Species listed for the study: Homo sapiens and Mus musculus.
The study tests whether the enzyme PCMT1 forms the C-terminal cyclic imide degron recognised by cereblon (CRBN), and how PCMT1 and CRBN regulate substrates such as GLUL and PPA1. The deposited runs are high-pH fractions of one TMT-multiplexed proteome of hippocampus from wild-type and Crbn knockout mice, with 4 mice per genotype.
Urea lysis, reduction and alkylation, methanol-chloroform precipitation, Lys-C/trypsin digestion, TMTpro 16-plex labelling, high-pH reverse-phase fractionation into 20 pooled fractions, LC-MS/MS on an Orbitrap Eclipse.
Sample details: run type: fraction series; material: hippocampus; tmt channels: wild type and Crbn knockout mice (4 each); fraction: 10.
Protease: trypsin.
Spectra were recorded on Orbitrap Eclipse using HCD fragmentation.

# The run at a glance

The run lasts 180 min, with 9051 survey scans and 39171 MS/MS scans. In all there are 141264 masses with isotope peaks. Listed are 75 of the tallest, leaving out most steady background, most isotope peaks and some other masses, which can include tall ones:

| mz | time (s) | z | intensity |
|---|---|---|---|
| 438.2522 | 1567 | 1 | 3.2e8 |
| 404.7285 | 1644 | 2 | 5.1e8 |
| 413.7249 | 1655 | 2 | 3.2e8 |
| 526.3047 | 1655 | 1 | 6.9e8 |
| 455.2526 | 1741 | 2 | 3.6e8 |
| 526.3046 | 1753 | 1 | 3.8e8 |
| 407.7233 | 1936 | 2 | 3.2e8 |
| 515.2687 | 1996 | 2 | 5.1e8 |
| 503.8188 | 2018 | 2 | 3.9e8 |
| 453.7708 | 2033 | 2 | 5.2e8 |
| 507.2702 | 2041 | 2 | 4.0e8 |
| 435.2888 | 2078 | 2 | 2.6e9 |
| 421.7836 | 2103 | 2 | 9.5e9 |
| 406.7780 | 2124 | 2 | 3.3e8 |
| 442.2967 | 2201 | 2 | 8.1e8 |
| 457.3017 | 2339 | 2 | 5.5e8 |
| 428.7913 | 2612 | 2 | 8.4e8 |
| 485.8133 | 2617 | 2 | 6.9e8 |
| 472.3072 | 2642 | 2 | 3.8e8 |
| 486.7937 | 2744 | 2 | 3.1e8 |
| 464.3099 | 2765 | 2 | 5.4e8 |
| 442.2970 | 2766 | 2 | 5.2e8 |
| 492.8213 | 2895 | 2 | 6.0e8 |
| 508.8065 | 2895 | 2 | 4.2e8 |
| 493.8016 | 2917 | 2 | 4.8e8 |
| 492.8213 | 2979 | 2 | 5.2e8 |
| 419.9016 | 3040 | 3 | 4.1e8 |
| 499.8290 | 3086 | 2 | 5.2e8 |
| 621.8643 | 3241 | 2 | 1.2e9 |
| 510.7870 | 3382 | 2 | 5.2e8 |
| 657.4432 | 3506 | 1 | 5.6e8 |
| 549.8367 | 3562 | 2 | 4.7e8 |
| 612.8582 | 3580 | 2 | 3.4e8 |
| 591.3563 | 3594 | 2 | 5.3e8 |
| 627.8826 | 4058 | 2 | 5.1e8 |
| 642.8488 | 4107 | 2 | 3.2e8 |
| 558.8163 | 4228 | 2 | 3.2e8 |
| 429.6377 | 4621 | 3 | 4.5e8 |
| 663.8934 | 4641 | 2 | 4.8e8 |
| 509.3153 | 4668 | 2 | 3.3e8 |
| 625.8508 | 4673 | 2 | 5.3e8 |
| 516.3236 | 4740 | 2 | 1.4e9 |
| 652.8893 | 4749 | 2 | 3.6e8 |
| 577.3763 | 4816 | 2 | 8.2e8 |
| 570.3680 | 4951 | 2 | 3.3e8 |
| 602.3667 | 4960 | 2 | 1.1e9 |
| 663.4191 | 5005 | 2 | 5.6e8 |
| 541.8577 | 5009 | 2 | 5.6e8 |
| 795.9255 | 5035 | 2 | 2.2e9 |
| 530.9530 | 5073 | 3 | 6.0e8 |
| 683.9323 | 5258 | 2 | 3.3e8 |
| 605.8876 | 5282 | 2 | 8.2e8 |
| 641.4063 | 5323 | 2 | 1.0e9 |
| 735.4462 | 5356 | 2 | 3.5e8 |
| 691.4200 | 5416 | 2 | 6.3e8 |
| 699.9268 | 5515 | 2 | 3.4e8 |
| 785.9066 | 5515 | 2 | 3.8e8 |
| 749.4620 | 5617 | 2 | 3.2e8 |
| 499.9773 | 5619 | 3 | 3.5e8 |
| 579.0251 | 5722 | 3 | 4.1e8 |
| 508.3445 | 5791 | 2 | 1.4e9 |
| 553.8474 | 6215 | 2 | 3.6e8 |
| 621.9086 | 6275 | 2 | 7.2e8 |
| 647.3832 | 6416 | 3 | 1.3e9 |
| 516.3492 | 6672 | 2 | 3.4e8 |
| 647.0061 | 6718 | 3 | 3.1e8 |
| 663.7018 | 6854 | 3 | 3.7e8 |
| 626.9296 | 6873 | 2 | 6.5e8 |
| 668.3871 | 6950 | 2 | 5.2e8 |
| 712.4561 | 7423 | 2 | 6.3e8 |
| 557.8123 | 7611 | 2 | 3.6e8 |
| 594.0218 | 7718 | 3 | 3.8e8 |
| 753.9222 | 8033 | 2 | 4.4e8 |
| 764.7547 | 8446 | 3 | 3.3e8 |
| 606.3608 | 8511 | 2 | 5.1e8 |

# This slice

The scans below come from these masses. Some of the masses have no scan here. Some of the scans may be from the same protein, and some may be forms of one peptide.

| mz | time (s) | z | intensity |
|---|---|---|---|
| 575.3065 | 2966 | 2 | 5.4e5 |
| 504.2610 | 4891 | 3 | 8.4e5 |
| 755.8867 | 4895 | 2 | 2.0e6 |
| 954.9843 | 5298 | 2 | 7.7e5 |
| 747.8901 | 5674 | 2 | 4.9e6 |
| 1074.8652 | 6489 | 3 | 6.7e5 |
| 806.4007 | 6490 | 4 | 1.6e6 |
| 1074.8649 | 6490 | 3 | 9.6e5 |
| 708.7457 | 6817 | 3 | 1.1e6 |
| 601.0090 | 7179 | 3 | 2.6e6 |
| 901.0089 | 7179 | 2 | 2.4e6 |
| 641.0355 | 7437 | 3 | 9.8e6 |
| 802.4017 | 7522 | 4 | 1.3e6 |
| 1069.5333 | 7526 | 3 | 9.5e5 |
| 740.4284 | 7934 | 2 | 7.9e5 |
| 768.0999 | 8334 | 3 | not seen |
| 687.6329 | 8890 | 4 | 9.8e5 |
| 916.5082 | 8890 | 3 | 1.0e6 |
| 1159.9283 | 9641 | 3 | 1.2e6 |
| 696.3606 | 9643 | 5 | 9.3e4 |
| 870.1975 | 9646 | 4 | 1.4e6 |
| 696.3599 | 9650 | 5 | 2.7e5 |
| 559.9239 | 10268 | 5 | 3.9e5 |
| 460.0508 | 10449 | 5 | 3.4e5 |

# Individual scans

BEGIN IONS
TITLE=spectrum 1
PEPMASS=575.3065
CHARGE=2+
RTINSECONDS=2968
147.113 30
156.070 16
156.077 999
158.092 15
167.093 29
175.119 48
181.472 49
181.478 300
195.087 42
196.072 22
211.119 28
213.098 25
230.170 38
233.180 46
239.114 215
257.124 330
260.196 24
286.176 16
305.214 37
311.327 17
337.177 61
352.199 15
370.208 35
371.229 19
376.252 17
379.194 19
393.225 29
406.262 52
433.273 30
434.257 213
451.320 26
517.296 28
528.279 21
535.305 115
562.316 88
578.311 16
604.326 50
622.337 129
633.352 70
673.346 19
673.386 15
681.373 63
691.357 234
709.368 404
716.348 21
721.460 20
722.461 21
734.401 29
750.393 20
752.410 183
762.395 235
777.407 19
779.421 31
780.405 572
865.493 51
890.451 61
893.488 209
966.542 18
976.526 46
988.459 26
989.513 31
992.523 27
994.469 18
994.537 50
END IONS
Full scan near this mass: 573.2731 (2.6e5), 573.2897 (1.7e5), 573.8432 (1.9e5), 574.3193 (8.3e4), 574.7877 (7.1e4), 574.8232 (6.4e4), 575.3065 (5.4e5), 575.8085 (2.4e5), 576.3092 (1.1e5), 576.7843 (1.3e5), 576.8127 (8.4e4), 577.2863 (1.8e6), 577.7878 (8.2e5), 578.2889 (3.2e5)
Ion assignments: y1 = 156.077, y2-H2O = 239.114, y2 = 257.124, int. ALT = 286.176, tag ion = 305.214, y3-H2O = 352.199, y3 = 370.208, a1 = 406.262, b1 = 434.257, b2-H2O = 517.296, y5 = 528.279, b2 = 535.305, b3-H2O = 604.326, b3 = 622.337, a4 = 681.373, b4-H2O = 691.357, b4 = 709.368, a5 = 752.410, b5-H2O = 762.395, b5 = 780.405, a6 = 865.493, b6 = 893.488, a7 = 966.542, b7-H2O = 976.526, b7 = 994.537
ID: [TMTpro]-ETSSALTH
Reliability: confident, 99%

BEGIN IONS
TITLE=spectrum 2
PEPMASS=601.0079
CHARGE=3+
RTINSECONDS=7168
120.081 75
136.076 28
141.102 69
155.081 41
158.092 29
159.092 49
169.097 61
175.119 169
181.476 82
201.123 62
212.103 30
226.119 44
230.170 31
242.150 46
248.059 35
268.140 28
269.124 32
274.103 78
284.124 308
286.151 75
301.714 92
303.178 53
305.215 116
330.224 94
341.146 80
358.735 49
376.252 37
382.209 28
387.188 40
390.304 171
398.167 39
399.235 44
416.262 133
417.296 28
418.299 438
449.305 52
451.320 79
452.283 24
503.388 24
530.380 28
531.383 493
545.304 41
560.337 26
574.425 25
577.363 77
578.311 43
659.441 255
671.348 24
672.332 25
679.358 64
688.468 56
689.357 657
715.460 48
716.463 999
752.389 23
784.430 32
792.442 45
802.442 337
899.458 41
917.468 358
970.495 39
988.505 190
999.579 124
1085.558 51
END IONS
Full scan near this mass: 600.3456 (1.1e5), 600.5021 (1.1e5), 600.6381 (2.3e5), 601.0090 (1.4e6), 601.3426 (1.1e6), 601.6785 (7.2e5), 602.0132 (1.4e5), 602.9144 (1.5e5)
Ion assignments: int. PA-CO = 141.102, int. GP = 155.081, y1-NH3 = 158.092, int. PA = 169.097, y1 = 175.119, int. LS = 201.123, int. GGP = 212.103, int. GPA = 226.119, int. LQ = 242.150, int. SGE = 274.103, int. PAD = 284.124, y2-NH3 = 286.151, y2 = 303.178, tag ion = 305.215, int. GPAD = 341.146, int. ADLS = 387.188, a1 = 390.304, y3-NH3 = 399.235, y3 = 416.262, b1 = 418.299, a2 = 503.388, b2 = 531.383, y4 = 545.304, a3 = 574.425, b4 = 659.441, y6-H2O = 671.348, y6-NH3 = 672.332, a5 = 688.468, y6 = 689.357, b5 = 716.463, y7-H2O = 784.430, y7 = 802.442, y8-H2O = 899.458, y8 = 917.468, y9-H2O = 970.495, y9 = 988.505, b8 = 999.579, y10 = 1085.558
ID: [TMTpro]-ILAGGPADLSGELQR
Reliability: confident, 99%

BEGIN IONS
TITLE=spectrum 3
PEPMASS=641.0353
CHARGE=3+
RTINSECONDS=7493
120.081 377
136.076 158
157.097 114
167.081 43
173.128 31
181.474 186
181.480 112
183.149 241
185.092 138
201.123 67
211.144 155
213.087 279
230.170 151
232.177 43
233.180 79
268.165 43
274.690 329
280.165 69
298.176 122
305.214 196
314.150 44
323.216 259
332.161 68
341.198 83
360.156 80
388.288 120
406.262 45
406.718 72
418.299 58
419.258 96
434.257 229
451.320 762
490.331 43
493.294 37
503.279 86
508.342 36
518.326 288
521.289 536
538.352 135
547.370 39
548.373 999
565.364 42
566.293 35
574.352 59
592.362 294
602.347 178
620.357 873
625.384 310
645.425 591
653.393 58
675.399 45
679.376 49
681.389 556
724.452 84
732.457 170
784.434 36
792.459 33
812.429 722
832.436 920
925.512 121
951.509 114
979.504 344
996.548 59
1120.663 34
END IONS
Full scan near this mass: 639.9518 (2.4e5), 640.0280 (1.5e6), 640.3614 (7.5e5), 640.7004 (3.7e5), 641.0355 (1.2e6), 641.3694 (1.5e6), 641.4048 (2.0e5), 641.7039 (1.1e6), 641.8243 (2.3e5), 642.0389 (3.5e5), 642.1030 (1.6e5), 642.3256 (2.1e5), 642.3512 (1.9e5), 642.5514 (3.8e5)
Ion assignments: imm. F = 120.081, int. SP-CO = 157.097, int. SP-H2O = 167.081, int. LS-CO = 173.128, int. PL-CO = 183.149, int. SP = 185.092, int. LS = 201.123, int. PL = 211.144, int. PD = 213.087, y2^2 = 274.690, int. PLS-H2O = 280.165, int. PLS = 298.176, tag ion = 305.214, y3^2 = 323.216, int. PDF = 360.156, a1 = 406.262, b1 = 434.257, y1 = 451.320, a2 = 493.294, b2-H2O = 503.279, b2 = 521.289, y2 = 548.373, a3 = 592.362, b3-H2O = 602.347, b3 = 620.357, y3 = 645.425, y4 = 732.457, b5 = 832.436, a6 = 951.509, b6 = 979.504
ID: [TMTpro]-ESVPDFPLSPPK[TMTpro]
Reliability: confident, 99%
Likely co-fragmented peptide: [TMTpro]-NVYMLATTVSSK[TMTpro], charge 3, m/z 641.37; its peaks: b2 = 518.326, y2 = 538.352, y3 = 625.384, b3 = 681.389, y4 = 724.452, b4 = 812.429, b5 = 925.512, b6 = 996.548

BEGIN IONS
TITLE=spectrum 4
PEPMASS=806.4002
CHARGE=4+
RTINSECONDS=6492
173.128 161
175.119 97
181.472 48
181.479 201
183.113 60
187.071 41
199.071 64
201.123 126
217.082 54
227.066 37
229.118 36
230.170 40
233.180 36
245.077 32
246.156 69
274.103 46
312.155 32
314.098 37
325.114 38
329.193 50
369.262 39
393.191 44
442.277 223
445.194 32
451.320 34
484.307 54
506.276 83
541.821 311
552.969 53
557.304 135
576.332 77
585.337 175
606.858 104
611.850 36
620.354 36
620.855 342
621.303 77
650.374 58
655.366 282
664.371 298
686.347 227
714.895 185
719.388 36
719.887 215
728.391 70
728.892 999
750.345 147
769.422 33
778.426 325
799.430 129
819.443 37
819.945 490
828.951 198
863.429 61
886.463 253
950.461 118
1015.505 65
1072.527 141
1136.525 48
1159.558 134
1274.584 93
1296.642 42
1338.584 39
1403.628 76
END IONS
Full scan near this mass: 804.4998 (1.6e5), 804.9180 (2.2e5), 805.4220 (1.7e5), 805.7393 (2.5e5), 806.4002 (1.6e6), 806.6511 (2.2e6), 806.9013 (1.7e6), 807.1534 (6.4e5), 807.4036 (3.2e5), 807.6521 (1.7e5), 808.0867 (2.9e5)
Ion assignments: int. VT-CO = 173.128, y1 = 175.119, int. VT-H2O = 183.113, int. GE = 187.071, int. SE-H2O = 199.071, int. VT = 201.123, int. SE = 217.082, int. ED-H2O = 227.066, int. EV = 229.118, int. ED = 245.077, y2 = 246.156, int. DSA = 274.103, y3-CH4SO = 329.193, b1^2 = 369.262, y3 = 393.191, y4-CH4SO = 442.277, int. TVED = 445.194, b3^2 = 484.307, y4 = 506.276, b4^2 = 541.821, y5-CH4SO = 557.304, b5-H2O^2 = 576.332, b5^2 = 585.337, b6-H2O^2 = 611.850, b6^2 = 620.855, y5 = 621.303, b7-H2O^2 = 655.366, b7^2 = 664.371, y6-CH4SO = 686.347, b8-H2O^2 = 719.887, b8^2 = 728.892, y6 = 750.345, b9-H2O^2 = 769.422, b9^2 = 778.426, y7-CH4SO = 799.430, b10-H2O^2 = 819.945, b10^2 = 828.951, y7 = 863.429, y8-CH4SO = 886.463, y8 = 950.461, y9-CH4SO = 1015.505, y10-CH4SO = 1072.527, y10 = 1136.525, y11-CH4SO = 1159.558, y12-CH4SO = 1274.584, y12 = 1338.584, y13-CH4SO = 1403.628
ID: [TMTpro]-K[TMTpro]TEDSASEVTVEDSGESLEDLM[Oxidation]AR
Reliability: confident, 99%

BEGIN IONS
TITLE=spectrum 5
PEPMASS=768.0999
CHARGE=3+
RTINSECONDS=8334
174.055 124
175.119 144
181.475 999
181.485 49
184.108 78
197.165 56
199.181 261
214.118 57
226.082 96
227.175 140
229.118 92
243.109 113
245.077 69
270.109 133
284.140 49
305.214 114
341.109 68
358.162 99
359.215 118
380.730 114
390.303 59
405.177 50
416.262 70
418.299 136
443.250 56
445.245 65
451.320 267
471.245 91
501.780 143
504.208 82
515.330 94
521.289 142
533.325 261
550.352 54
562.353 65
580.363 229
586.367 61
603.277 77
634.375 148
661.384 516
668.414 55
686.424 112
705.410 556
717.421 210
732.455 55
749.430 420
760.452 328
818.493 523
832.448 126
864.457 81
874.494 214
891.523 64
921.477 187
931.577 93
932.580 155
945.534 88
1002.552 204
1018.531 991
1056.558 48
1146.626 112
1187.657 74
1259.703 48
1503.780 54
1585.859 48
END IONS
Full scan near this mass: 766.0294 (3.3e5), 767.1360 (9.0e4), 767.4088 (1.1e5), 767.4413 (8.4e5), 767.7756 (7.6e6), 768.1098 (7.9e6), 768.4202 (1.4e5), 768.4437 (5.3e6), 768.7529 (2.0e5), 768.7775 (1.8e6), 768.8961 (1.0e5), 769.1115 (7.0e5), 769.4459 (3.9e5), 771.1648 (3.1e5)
Ion assignments: tag ion = 305.214, int. ELD = 358.162, y3^2 = 359.215, a1 = 390.303, b1 = 418.299, y1 = 451.320, int. LELD = 471.245, b2 = 533.325, y2-H2O = 562.353, y2 = 580.363, b3 = 661.384, y3 = 717.421, a4 = 732.455, b4 = 760.452, y4 = 832.448, b5 = 874.494, y5 = 945.534, b6 = 1002.552, y6-H2O = 1056.558, y7 = 1187.657
ID: [TMTpro]-IDQVNQLLELDHQ[Deamidated]K[TMTpro]
Reliability: confident, 99%

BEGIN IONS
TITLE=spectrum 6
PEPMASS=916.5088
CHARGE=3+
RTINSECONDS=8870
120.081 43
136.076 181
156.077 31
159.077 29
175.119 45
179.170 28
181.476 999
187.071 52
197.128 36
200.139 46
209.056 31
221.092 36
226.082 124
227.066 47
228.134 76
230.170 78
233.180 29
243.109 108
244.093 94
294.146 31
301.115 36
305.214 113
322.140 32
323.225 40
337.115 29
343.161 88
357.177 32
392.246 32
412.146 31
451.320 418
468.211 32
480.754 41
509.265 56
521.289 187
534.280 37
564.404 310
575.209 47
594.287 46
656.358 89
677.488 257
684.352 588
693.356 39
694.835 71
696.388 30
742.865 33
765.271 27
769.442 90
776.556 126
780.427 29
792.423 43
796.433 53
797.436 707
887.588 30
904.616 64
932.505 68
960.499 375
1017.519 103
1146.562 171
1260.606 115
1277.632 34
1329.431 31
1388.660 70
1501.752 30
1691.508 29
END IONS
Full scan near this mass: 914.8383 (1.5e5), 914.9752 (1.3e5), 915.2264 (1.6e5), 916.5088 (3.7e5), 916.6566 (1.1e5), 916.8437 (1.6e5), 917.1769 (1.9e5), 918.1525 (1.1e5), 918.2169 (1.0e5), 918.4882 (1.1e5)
Ion assignments: imm. Y = 136.076, int. GE-CO = 159.077, int. GE = 187.071, int. VQ-CO = 200.139, int. YG = 221.092, int. EN-H2O = 226.082, int. VQ = 228.134, int. NQ = 243.109, int. EN = 244.093, int. GEN = 301.115, tag ion = 305.214, int. QDV = 343.161, int. LQD = 357.177, b1 = 392.246, y1 = 451.320, b2 = 521.289, y2 = 564.404, a3 = 656.358, y3 = 677.488, b3 = 684.352, a4 = 769.442, y4 = 776.556, b4 = 797.436, y5-NH3 = 887.588, y5 = 904.616, a5 = 932.505, b5 = 960.499, b6 = 1017.519, b7 = 1146.562, b8 = 1260.606, b9 = 1388.660, b10 = 1501.752
ID: [TMTpro]-SEYIYGENQLQDVQVLLK[TMTpro]
Reliability: confident, 99%

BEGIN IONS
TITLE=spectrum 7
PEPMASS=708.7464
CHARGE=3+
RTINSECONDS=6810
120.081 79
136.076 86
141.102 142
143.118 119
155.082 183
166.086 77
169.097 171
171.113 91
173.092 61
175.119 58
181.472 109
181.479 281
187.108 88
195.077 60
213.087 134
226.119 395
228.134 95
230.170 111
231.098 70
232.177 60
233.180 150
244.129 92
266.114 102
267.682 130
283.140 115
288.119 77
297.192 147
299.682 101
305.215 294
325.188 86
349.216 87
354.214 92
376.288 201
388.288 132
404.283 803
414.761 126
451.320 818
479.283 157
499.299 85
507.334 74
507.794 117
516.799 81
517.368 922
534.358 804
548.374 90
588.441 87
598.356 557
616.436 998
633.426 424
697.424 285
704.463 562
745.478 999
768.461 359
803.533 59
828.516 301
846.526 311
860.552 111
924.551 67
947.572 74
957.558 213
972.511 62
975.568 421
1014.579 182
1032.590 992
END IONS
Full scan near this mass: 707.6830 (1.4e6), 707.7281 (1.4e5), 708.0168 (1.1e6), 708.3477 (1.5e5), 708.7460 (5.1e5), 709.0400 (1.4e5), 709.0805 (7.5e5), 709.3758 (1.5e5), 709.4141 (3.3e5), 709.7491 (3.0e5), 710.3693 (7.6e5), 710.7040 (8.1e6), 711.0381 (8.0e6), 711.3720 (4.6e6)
Ion assignments: int. PA-CO = 141.102, int. VA-CO = 143.118, int. GP = 155.082, int. PA = 169.097, int. VA = 171.113, int. ET-H2O = 213.087, int. GPA = 226.119, int. AGV = 228.134, int. ET = 231.098, y2-CH4SO^2 = 267.682, int. GPAG = 283.140, int. TEG = 288.119, y2^2 = 299.682, tag ion = 305.215, int. PAGV = 325.188, y3^2 = 349.216, a1 = 376.288, b1 = 404.283, y1 = 451.320, b2 = 517.368, y2-CH4SO = 534.358, a3 = 588.441, y2 = 598.356, b3 = 616.436, y3-CH4SO = 633.426, y3 = 697.424, y4-CH4SO = 704.463, b4 = 745.478, y4 = 768.461, y5-CH4SO = 803.533, b5-H2O = 828.516, b5 = 846.526, y6-CH4SO = 860.552, y6 = 924.551, a6 = 947.572, b6-H2O = 957.558, b6 = 975.568, b7-H2O = 1014.579, b7 = 1032.590
ID: [TMTpro]-VLVETEGPAGVAVM[Oxidation]K[TMTpro]
Reliability: confident, 99%

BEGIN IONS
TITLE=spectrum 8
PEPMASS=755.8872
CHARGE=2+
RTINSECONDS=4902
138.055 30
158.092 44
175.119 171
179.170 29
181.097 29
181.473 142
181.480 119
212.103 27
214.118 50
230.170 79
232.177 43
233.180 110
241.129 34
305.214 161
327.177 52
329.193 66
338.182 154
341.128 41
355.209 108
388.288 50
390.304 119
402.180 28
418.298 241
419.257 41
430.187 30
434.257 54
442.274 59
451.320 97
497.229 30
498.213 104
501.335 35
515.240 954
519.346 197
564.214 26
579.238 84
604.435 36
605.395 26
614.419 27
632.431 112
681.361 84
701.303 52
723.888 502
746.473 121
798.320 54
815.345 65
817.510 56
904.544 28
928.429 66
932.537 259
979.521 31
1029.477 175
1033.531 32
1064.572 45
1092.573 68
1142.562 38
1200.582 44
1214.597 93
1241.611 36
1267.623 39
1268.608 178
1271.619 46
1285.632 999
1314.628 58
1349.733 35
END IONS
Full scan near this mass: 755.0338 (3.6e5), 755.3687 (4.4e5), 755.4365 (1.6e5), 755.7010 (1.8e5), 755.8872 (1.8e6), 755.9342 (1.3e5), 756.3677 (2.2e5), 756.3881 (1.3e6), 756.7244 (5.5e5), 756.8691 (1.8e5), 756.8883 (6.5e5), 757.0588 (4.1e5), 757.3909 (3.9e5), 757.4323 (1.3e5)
Ion assignments: y1-NH3 = 158.092, y1 = 175.119, tag ion = 305.214, y3-CH4SO = 355.209, a1 = 390.304, y3-NH3 = 402.180, b1 = 418.298, b2-H2O = 501.335, y4-CH4SO = 515.240, b2 = 519.346, y4 = 579.238, a3 = 604.435, b3-H2O = 614.419, b3 = 632.431, y6-CH4SO = 701.303, precursor-CH4SO^2 = 723.888, b4 = 746.473, y7-CH4SO = 815.345, b5 = 817.510, a6 = 904.544, y8-CH4SO = 928.429, b6 = 932.537, y9-CH4SO = 1029.477, a7 = 1064.572, b7 = 1092.573
ID: [TMTpro]-LTINADC[Carbamidomethyl]PM[Oxidation]R
Reliability: confident, 99%

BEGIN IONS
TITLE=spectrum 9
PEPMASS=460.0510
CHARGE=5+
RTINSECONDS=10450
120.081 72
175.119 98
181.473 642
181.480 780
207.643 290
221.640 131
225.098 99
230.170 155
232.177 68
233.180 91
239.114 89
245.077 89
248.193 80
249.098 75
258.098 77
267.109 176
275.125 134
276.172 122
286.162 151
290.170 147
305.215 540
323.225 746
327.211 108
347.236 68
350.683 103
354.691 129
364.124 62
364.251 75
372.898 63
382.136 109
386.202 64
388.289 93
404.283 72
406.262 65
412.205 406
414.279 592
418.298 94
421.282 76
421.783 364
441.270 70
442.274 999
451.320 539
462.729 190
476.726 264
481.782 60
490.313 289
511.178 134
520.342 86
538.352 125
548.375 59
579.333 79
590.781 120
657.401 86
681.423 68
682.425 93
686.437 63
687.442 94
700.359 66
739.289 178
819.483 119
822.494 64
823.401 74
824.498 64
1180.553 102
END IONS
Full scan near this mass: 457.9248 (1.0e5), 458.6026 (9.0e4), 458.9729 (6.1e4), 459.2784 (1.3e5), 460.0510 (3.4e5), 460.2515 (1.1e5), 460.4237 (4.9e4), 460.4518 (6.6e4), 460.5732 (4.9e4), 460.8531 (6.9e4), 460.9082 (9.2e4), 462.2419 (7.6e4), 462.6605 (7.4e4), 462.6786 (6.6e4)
Ion assignments: nothing assigned
ID: unidentified

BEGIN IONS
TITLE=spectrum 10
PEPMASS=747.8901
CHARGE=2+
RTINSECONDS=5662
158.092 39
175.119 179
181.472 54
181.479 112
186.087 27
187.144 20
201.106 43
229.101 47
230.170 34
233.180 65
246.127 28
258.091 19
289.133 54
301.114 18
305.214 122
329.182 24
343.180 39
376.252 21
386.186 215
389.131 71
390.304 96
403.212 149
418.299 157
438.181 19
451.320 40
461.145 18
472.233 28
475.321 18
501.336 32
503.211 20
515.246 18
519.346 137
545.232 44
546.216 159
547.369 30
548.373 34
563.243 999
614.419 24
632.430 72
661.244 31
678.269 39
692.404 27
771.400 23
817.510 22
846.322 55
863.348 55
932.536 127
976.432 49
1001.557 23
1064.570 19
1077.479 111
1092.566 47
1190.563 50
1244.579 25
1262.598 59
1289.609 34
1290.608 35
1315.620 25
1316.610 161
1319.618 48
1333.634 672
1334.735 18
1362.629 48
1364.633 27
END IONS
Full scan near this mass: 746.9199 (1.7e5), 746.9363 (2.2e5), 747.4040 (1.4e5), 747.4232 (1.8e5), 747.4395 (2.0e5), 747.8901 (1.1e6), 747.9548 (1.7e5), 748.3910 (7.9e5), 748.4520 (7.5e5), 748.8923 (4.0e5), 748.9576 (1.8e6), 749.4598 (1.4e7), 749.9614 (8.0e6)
Compared with scan 8, the neutral mass is about 15.99 Da lighter. The peaks in common include that scan's b1, b2, b3, b5, b6, b7 and y1. Shifted by that mass: scan 8's y4 to 563.243.
Ion assignments: y1-NH3 = 158.092, y1 = 175.119, int. NA = 186.087, int. PM-CO = 201.106, int. PM = 229.101, int. C[Carbamidomethyl]P = 258.091, y2-NH3 = 289.133, int. NAD = 301.114, tag ion = 305.214, int. TIN = 329.182, y3-NH3 = 386.186, int. C[Carbamidomethyl]PM = 389.131, a1 = 390.304, y3 = 403.212, b1 = 418.299, int. NADC[Carbamidomethyl] = 461.145, b2-H2O = 501.336, b2 = 519.346, y4-H2O = 545.232, y4-NH3 = 546.216, y4 = 563.243, b3-H2O = 614.419, b3 = 632.430, y5-NH3 = 661.244, y5 = 678.269, b5 = 817.510, y7-NH3 = 846.322, y7 = 863.348, b6 = 932.536, y8 = 976.432, a7 = 1064.570, y9 = 1077.479, b7 = 1092.566
ID: [TMTpro]-LTINADC[Carbamidomethyl]PMR
Reliability: confident, 99%

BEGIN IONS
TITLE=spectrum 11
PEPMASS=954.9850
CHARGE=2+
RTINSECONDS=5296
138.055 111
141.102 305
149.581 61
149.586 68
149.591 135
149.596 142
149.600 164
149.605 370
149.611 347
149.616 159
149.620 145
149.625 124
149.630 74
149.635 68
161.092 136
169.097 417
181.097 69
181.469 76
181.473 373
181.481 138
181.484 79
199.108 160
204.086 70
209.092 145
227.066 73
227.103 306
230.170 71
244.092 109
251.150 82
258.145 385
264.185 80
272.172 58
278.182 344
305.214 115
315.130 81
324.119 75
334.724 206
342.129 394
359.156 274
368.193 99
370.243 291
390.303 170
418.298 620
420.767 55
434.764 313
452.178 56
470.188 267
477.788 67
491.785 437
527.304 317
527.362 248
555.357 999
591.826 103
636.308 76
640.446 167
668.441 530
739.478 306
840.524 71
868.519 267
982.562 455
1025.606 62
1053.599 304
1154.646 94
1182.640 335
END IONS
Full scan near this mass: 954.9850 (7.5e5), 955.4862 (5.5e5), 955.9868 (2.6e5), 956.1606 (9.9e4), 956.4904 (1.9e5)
Ion assignments: int. PA-CO = 141.102, y2 = 161.092, int. PA = 169.097, int. EP-CO = 199.108, int. EP-H2O = 209.092, int. EP = 227.103, int. EN = 244.092, int. HL = 251.150, y3 = 258.145, tag ion = 305.214, int. AEN = 315.130, int. PED-H2O = 324.119, int. PED = 342.129, y4-H2O = 368.193, a1 = 390.303, b1 = 418.298, int. PEDQ = 470.188, b7^2 = 527.304, a2 = 527.362, b2 = 555.357, b8^2 = 591.826, a3 = 640.446, b3 = 668.441, b4 = 739.478, a5 = 840.524, b5 = 868.519, b6 = 982.562, a7 = 1025.606, b7 = 1053.599, a8 = 1154.646, b8 = 1182.640
ID: [TMTpro]-LHLAENAEPEDQPAA
Reliability: confident, 99%

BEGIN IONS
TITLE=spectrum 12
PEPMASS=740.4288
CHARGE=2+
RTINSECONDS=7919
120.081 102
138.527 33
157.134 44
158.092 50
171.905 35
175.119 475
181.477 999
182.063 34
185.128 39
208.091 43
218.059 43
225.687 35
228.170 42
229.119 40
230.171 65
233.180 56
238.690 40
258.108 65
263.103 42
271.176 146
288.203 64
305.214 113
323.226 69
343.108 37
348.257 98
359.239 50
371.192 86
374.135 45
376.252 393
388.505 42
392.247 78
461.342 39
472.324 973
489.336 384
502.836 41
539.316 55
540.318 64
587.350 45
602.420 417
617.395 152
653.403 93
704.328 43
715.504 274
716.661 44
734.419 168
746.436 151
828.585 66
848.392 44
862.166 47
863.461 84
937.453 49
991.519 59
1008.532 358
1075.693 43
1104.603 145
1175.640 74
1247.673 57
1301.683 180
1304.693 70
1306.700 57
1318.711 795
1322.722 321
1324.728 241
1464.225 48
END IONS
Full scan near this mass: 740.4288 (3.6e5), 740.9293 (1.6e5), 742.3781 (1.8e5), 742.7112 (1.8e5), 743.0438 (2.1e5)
Ion assignments: imm. F = 120.081, int. LA-CO = 157.134, y1-NH3 = 158.092, y1 = 175.119, int. LA = 185.128, int. DL = 229.119, int. QE = 258.108, int. FD = 263.103, y2-NH3 = 271.176, y2 = 288.203, tag ion = 305.214, a1 = 348.257, y3 = 359.239, int. LQE = 371.192, b1 = 376.252, a2 = 461.342, y4 = 472.324, b2 = 489.336, y5 = 587.350, b3 = 617.395, y6 = 734.419, b4 = 746.436, y7 = 863.461, y8 = 991.519, b6 = 1008.532, y9 = 1104.603
ID: [TMTpro]-ALQEFDLALR
Reliability: confident, 99%

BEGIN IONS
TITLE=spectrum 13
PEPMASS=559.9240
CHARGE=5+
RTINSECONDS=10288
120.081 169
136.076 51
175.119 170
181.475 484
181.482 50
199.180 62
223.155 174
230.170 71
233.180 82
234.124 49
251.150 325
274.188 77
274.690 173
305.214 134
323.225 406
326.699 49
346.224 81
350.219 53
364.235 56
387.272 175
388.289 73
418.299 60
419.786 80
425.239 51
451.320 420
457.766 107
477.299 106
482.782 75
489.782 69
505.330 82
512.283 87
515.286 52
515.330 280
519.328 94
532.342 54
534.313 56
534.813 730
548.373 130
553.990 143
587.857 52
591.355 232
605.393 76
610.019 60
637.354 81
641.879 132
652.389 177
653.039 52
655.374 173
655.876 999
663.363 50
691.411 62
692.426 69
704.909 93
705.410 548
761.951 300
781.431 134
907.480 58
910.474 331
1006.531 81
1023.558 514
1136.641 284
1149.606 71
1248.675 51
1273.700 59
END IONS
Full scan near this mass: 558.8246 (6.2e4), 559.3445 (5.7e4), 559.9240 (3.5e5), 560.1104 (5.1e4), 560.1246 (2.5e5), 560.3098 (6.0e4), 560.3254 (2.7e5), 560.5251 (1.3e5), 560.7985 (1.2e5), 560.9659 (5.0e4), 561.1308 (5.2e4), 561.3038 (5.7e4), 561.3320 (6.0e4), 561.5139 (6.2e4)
Ion assignments: y1 = 175.119, int. IH-CO = 223.155, int. IH = 251.150, y2 = 274.188, tag ion = 305.214, y5^2 = 326.699, int. VIH = 350.219, int. IHL = 364.235, y3 = 387.272, b2^2 = 419.786, y10^3 = 425.239, b3^2 = 477.299, y8^2 = 512.283, y4 = 515.330, b4^2 = 534.813, b9^3 = 553.990, b5^2 = 591.355, y10^2 = 637.354, y5 = 652.389, b6^2 = 655.876, int. K[TMTpro]DD = 663.363, b7^2 = 705.410, b8^2 = 761.951, y6 = 781.431, y7 = 910.474, y8-NH3 = 1006.531, y8 = 1023.558, y9 = 1136.641, y10 = 1273.700
ID: [TMTpro]-TK[TMTpro]DDLEVIHLIEEHQLVR
Reliability: confident, 99%

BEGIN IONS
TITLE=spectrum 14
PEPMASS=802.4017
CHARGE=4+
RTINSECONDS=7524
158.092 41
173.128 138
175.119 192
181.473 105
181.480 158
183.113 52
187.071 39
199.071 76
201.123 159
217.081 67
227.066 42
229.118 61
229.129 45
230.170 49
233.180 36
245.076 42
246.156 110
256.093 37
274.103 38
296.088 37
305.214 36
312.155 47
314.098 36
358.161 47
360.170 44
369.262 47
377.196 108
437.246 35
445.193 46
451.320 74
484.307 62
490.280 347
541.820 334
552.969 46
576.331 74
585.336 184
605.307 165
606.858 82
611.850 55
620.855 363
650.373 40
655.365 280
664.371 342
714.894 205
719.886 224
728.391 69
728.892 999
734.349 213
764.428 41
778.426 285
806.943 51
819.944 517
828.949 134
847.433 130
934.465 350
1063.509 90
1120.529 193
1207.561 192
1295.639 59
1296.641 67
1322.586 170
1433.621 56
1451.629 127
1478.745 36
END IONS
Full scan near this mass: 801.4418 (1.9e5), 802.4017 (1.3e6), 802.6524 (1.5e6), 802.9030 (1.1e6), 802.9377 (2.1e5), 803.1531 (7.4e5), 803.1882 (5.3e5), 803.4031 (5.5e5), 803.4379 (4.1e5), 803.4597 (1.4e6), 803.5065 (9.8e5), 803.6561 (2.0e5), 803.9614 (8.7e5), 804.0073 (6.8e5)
Against scan 4, the neutral mass is about 15.99 Da lighter. Recurring here: that scan's b5^2, b6^2, b7^2, b8^2, b9^2, b10^2, y1 and y2. Moved by the same mass: scan 4's y3 to 377.196, y4 to 490.280, y5 to 605.307, y6 to 734.349, y7 to 847.433.
Ion assignments: y1-NH3 = 158.092, int. VT-CO = 173.128, y1 = 175.119, int. VT-H2O = 183.113, int. GE = 187.071, int. SE-H2O = 199.071, int. VT = 201.123, int. SE = 217.081, int. ED-H2O = 227.066, int. EV = 229.118, y2-NH3 = 229.129, int. ED = 245.076, y2 = 246.156, int. DSA-H2O = 256.093, int. DSA = 274.103, tag ion = 305.214, int. LED = 358.161, y3-NH3 = 360.170, b1^2 = 369.262, y3 = 377.196, int. TVED = 445.193, b3^2 = 484.307, y4 = 490.280, b4^2 = 541.820, b5-H2O^2 = 576.331, b5^2 = 585.336, y5 = 605.307, b6-H2O^2 = 611.850, b6^2 = 620.855, b7-H2O^2 = 655.365, b7^2 = 664.371, b8-H2O^2 = 719.886, b8^2 = 728.892, y6 = 734.349, b9^2 = 778.426, b10-H2O^2 = 819.944, b10^2 = 828.949, y7 = 847.433, y8 = 934.465, y9 = 1063.509, y10 = 1120.529, y11 = 1207.561, y12 = 1322.586, y13-H2O = 1433.621, y13 = 1451.629
ID: [TMTpro]-K[TMTpro]TEDSASEVTVEDSGESLEDLMAR
Reliability: confident, 99%

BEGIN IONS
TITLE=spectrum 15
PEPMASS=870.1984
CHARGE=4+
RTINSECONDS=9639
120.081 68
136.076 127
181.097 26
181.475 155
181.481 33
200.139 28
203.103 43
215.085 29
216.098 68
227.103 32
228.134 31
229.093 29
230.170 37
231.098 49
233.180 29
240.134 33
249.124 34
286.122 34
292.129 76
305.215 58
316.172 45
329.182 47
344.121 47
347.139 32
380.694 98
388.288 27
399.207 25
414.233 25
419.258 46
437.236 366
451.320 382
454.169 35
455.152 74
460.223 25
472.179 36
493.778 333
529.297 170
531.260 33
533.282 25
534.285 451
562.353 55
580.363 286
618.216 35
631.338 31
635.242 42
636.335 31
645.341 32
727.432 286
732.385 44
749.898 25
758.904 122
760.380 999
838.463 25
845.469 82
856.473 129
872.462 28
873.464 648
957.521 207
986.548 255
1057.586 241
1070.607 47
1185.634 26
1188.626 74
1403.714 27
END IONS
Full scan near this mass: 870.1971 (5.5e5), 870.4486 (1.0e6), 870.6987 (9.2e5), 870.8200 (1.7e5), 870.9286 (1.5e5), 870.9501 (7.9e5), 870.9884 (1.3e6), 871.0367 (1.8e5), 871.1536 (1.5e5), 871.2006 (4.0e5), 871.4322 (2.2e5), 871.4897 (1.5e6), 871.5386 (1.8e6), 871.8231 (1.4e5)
Ion assignments: imm. F = 120.081, imm. Y = 136.076, int. NL-CO = 200.139, int. TE-CO = 203.103, int. TN = 216.098, int. PE = 227.103, int. NL = 228.134, int. NN = 229.093, int. TE = 231.098, int. YQ = 292.129, tag ion = 305.215, int. TNL = 329.182, int. NND = 344.121, int. MTN = 347.139, int. NLVS = 414.233, b1 = 419.258, y1 = 451.320, int. MTNL = 460.223, int. QNND = 472.179, b2 = 534.285, y2-H2O = 562.353, y2 = 580.363, b3 = 631.338, y3 = 727.432, a4 = 732.385, b4 = 760.380, y4-H2O = 838.463, a5 = 845.469, y4 = 856.473, b5 = 873.464, y5 = 957.521, b6 = 986.548, b7 = 1057.586, y6 = 1070.607, y7 = 1185.634, b8 = 1188.626, b10 = 1403.714
ID: [TMTpro]-NDPEILAMTNLVSAYQNNDITEFEK[TMTpro]
Reliability: confident, 99%

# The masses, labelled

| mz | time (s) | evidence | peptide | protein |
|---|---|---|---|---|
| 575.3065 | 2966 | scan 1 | [TMTpro]-ETSSALTH | Sf3a3 |
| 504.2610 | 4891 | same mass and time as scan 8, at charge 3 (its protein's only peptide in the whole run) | [TMTpro]-LTINADC[Carbamidomethyl]PM[Oxidation]R | Gabra6 (rests on one peptide) |
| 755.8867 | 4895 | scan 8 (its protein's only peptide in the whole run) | [TMTpro]-LTINADC[Carbamidomethyl]PM[Oxidation]R | Gabra6 (rests on one peptide) |
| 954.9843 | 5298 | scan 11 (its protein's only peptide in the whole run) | [TMTpro]-LHLAENAEPEDQPAA | Ccdc28b (rests on one peptide) |
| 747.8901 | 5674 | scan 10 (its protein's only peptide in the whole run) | [TMTpro]-LTINADC[Carbamidomethyl]PMR | Gabra6 (rests on one peptide) |
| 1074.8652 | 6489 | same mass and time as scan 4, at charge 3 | [TMTpro]-K[TMTpro]TEDSASEVTVEDSGESLEDLM[Oxidation]AR | Uba5 |
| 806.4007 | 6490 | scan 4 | [TMTpro]-K[TMTpro]TEDSASEVTVEDSGESLEDLM[Oxidation]AR | Uba5 |
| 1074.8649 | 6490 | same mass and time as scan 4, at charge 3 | [TMTpro]-K[TMTpro]TEDSASEVTVEDSGESLEDLM[Oxidation]AR | Uba5 |
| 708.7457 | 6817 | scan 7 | [TMTpro]-VLVETEGPAGVAVM[Oxidation]K[TMTpro] | Eci1 |
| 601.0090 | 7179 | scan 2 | [TMTpro]-ILAGGPADLSGELQR | Dlg2 |
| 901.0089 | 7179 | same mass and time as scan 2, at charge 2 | [TMTpro]-ILAGGPADLSGELQR | Dlg2 |
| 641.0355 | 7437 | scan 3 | [TMTpro]-ESVPDFPLSPPK[TMTpro] | Stmn1 |
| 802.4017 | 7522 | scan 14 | [TMTpro]-K[TMTpro]TEDSASEVTVEDSGESLEDLMAR | Uba5 |
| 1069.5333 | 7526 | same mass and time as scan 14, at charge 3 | [TMTpro]-K[TMTpro]TEDSASEVTVEDSGESLEDLMAR | Uba5 |
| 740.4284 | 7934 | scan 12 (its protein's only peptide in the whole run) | [TMTpro]-ALQEFDLALR | Ddx27 (rests on one peptide) |
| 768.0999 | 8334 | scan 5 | [TMTpro]-IDQVNQLLELDHQ[Deamidated]K[TMTpro] | Cops2 |
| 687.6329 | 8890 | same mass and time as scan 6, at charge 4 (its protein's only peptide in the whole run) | [TMTpro]-SEYIYGENQLQDVQVLLK[TMTpro] | Ubxn2b (rests on one peptide) |
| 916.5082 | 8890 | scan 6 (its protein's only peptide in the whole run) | [TMTpro]-SEYIYGENQLQDVQVLLK[TMTpro] | Ubxn2b (rests on one peptide) |
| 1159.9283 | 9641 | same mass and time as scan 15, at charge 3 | [TMTpro]-NDPEILAMTNLVSAYQNNDITEFEK[TMTpro] | Cops2 |
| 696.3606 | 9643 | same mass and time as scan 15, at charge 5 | [TMTpro]-NDPEILAMTNLVSAYQNNDITEFEK[TMTpro] | Cops2 |
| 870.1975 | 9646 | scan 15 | [TMTpro]-NDPEILAMTNLVSAYQNNDITEFEK[TMTpro] | Cops2 |
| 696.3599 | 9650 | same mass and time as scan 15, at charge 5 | [TMTpro]-NDPEILAMTNLVSAYQNNDITEFEK[TMTpro] | Cops2 |
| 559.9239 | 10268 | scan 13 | [TMTpro]-TK[TMTpro]DDLEVIHLIEEHQLVR | RO60 |
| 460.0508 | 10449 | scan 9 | not assigned | - |

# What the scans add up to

- Scans 5 and 15: 2 peptides of COP9 signalosome complex subunit 2 (Cops2, P61202). These scans cover residues 304-328 and 402-415 of its 443 residues.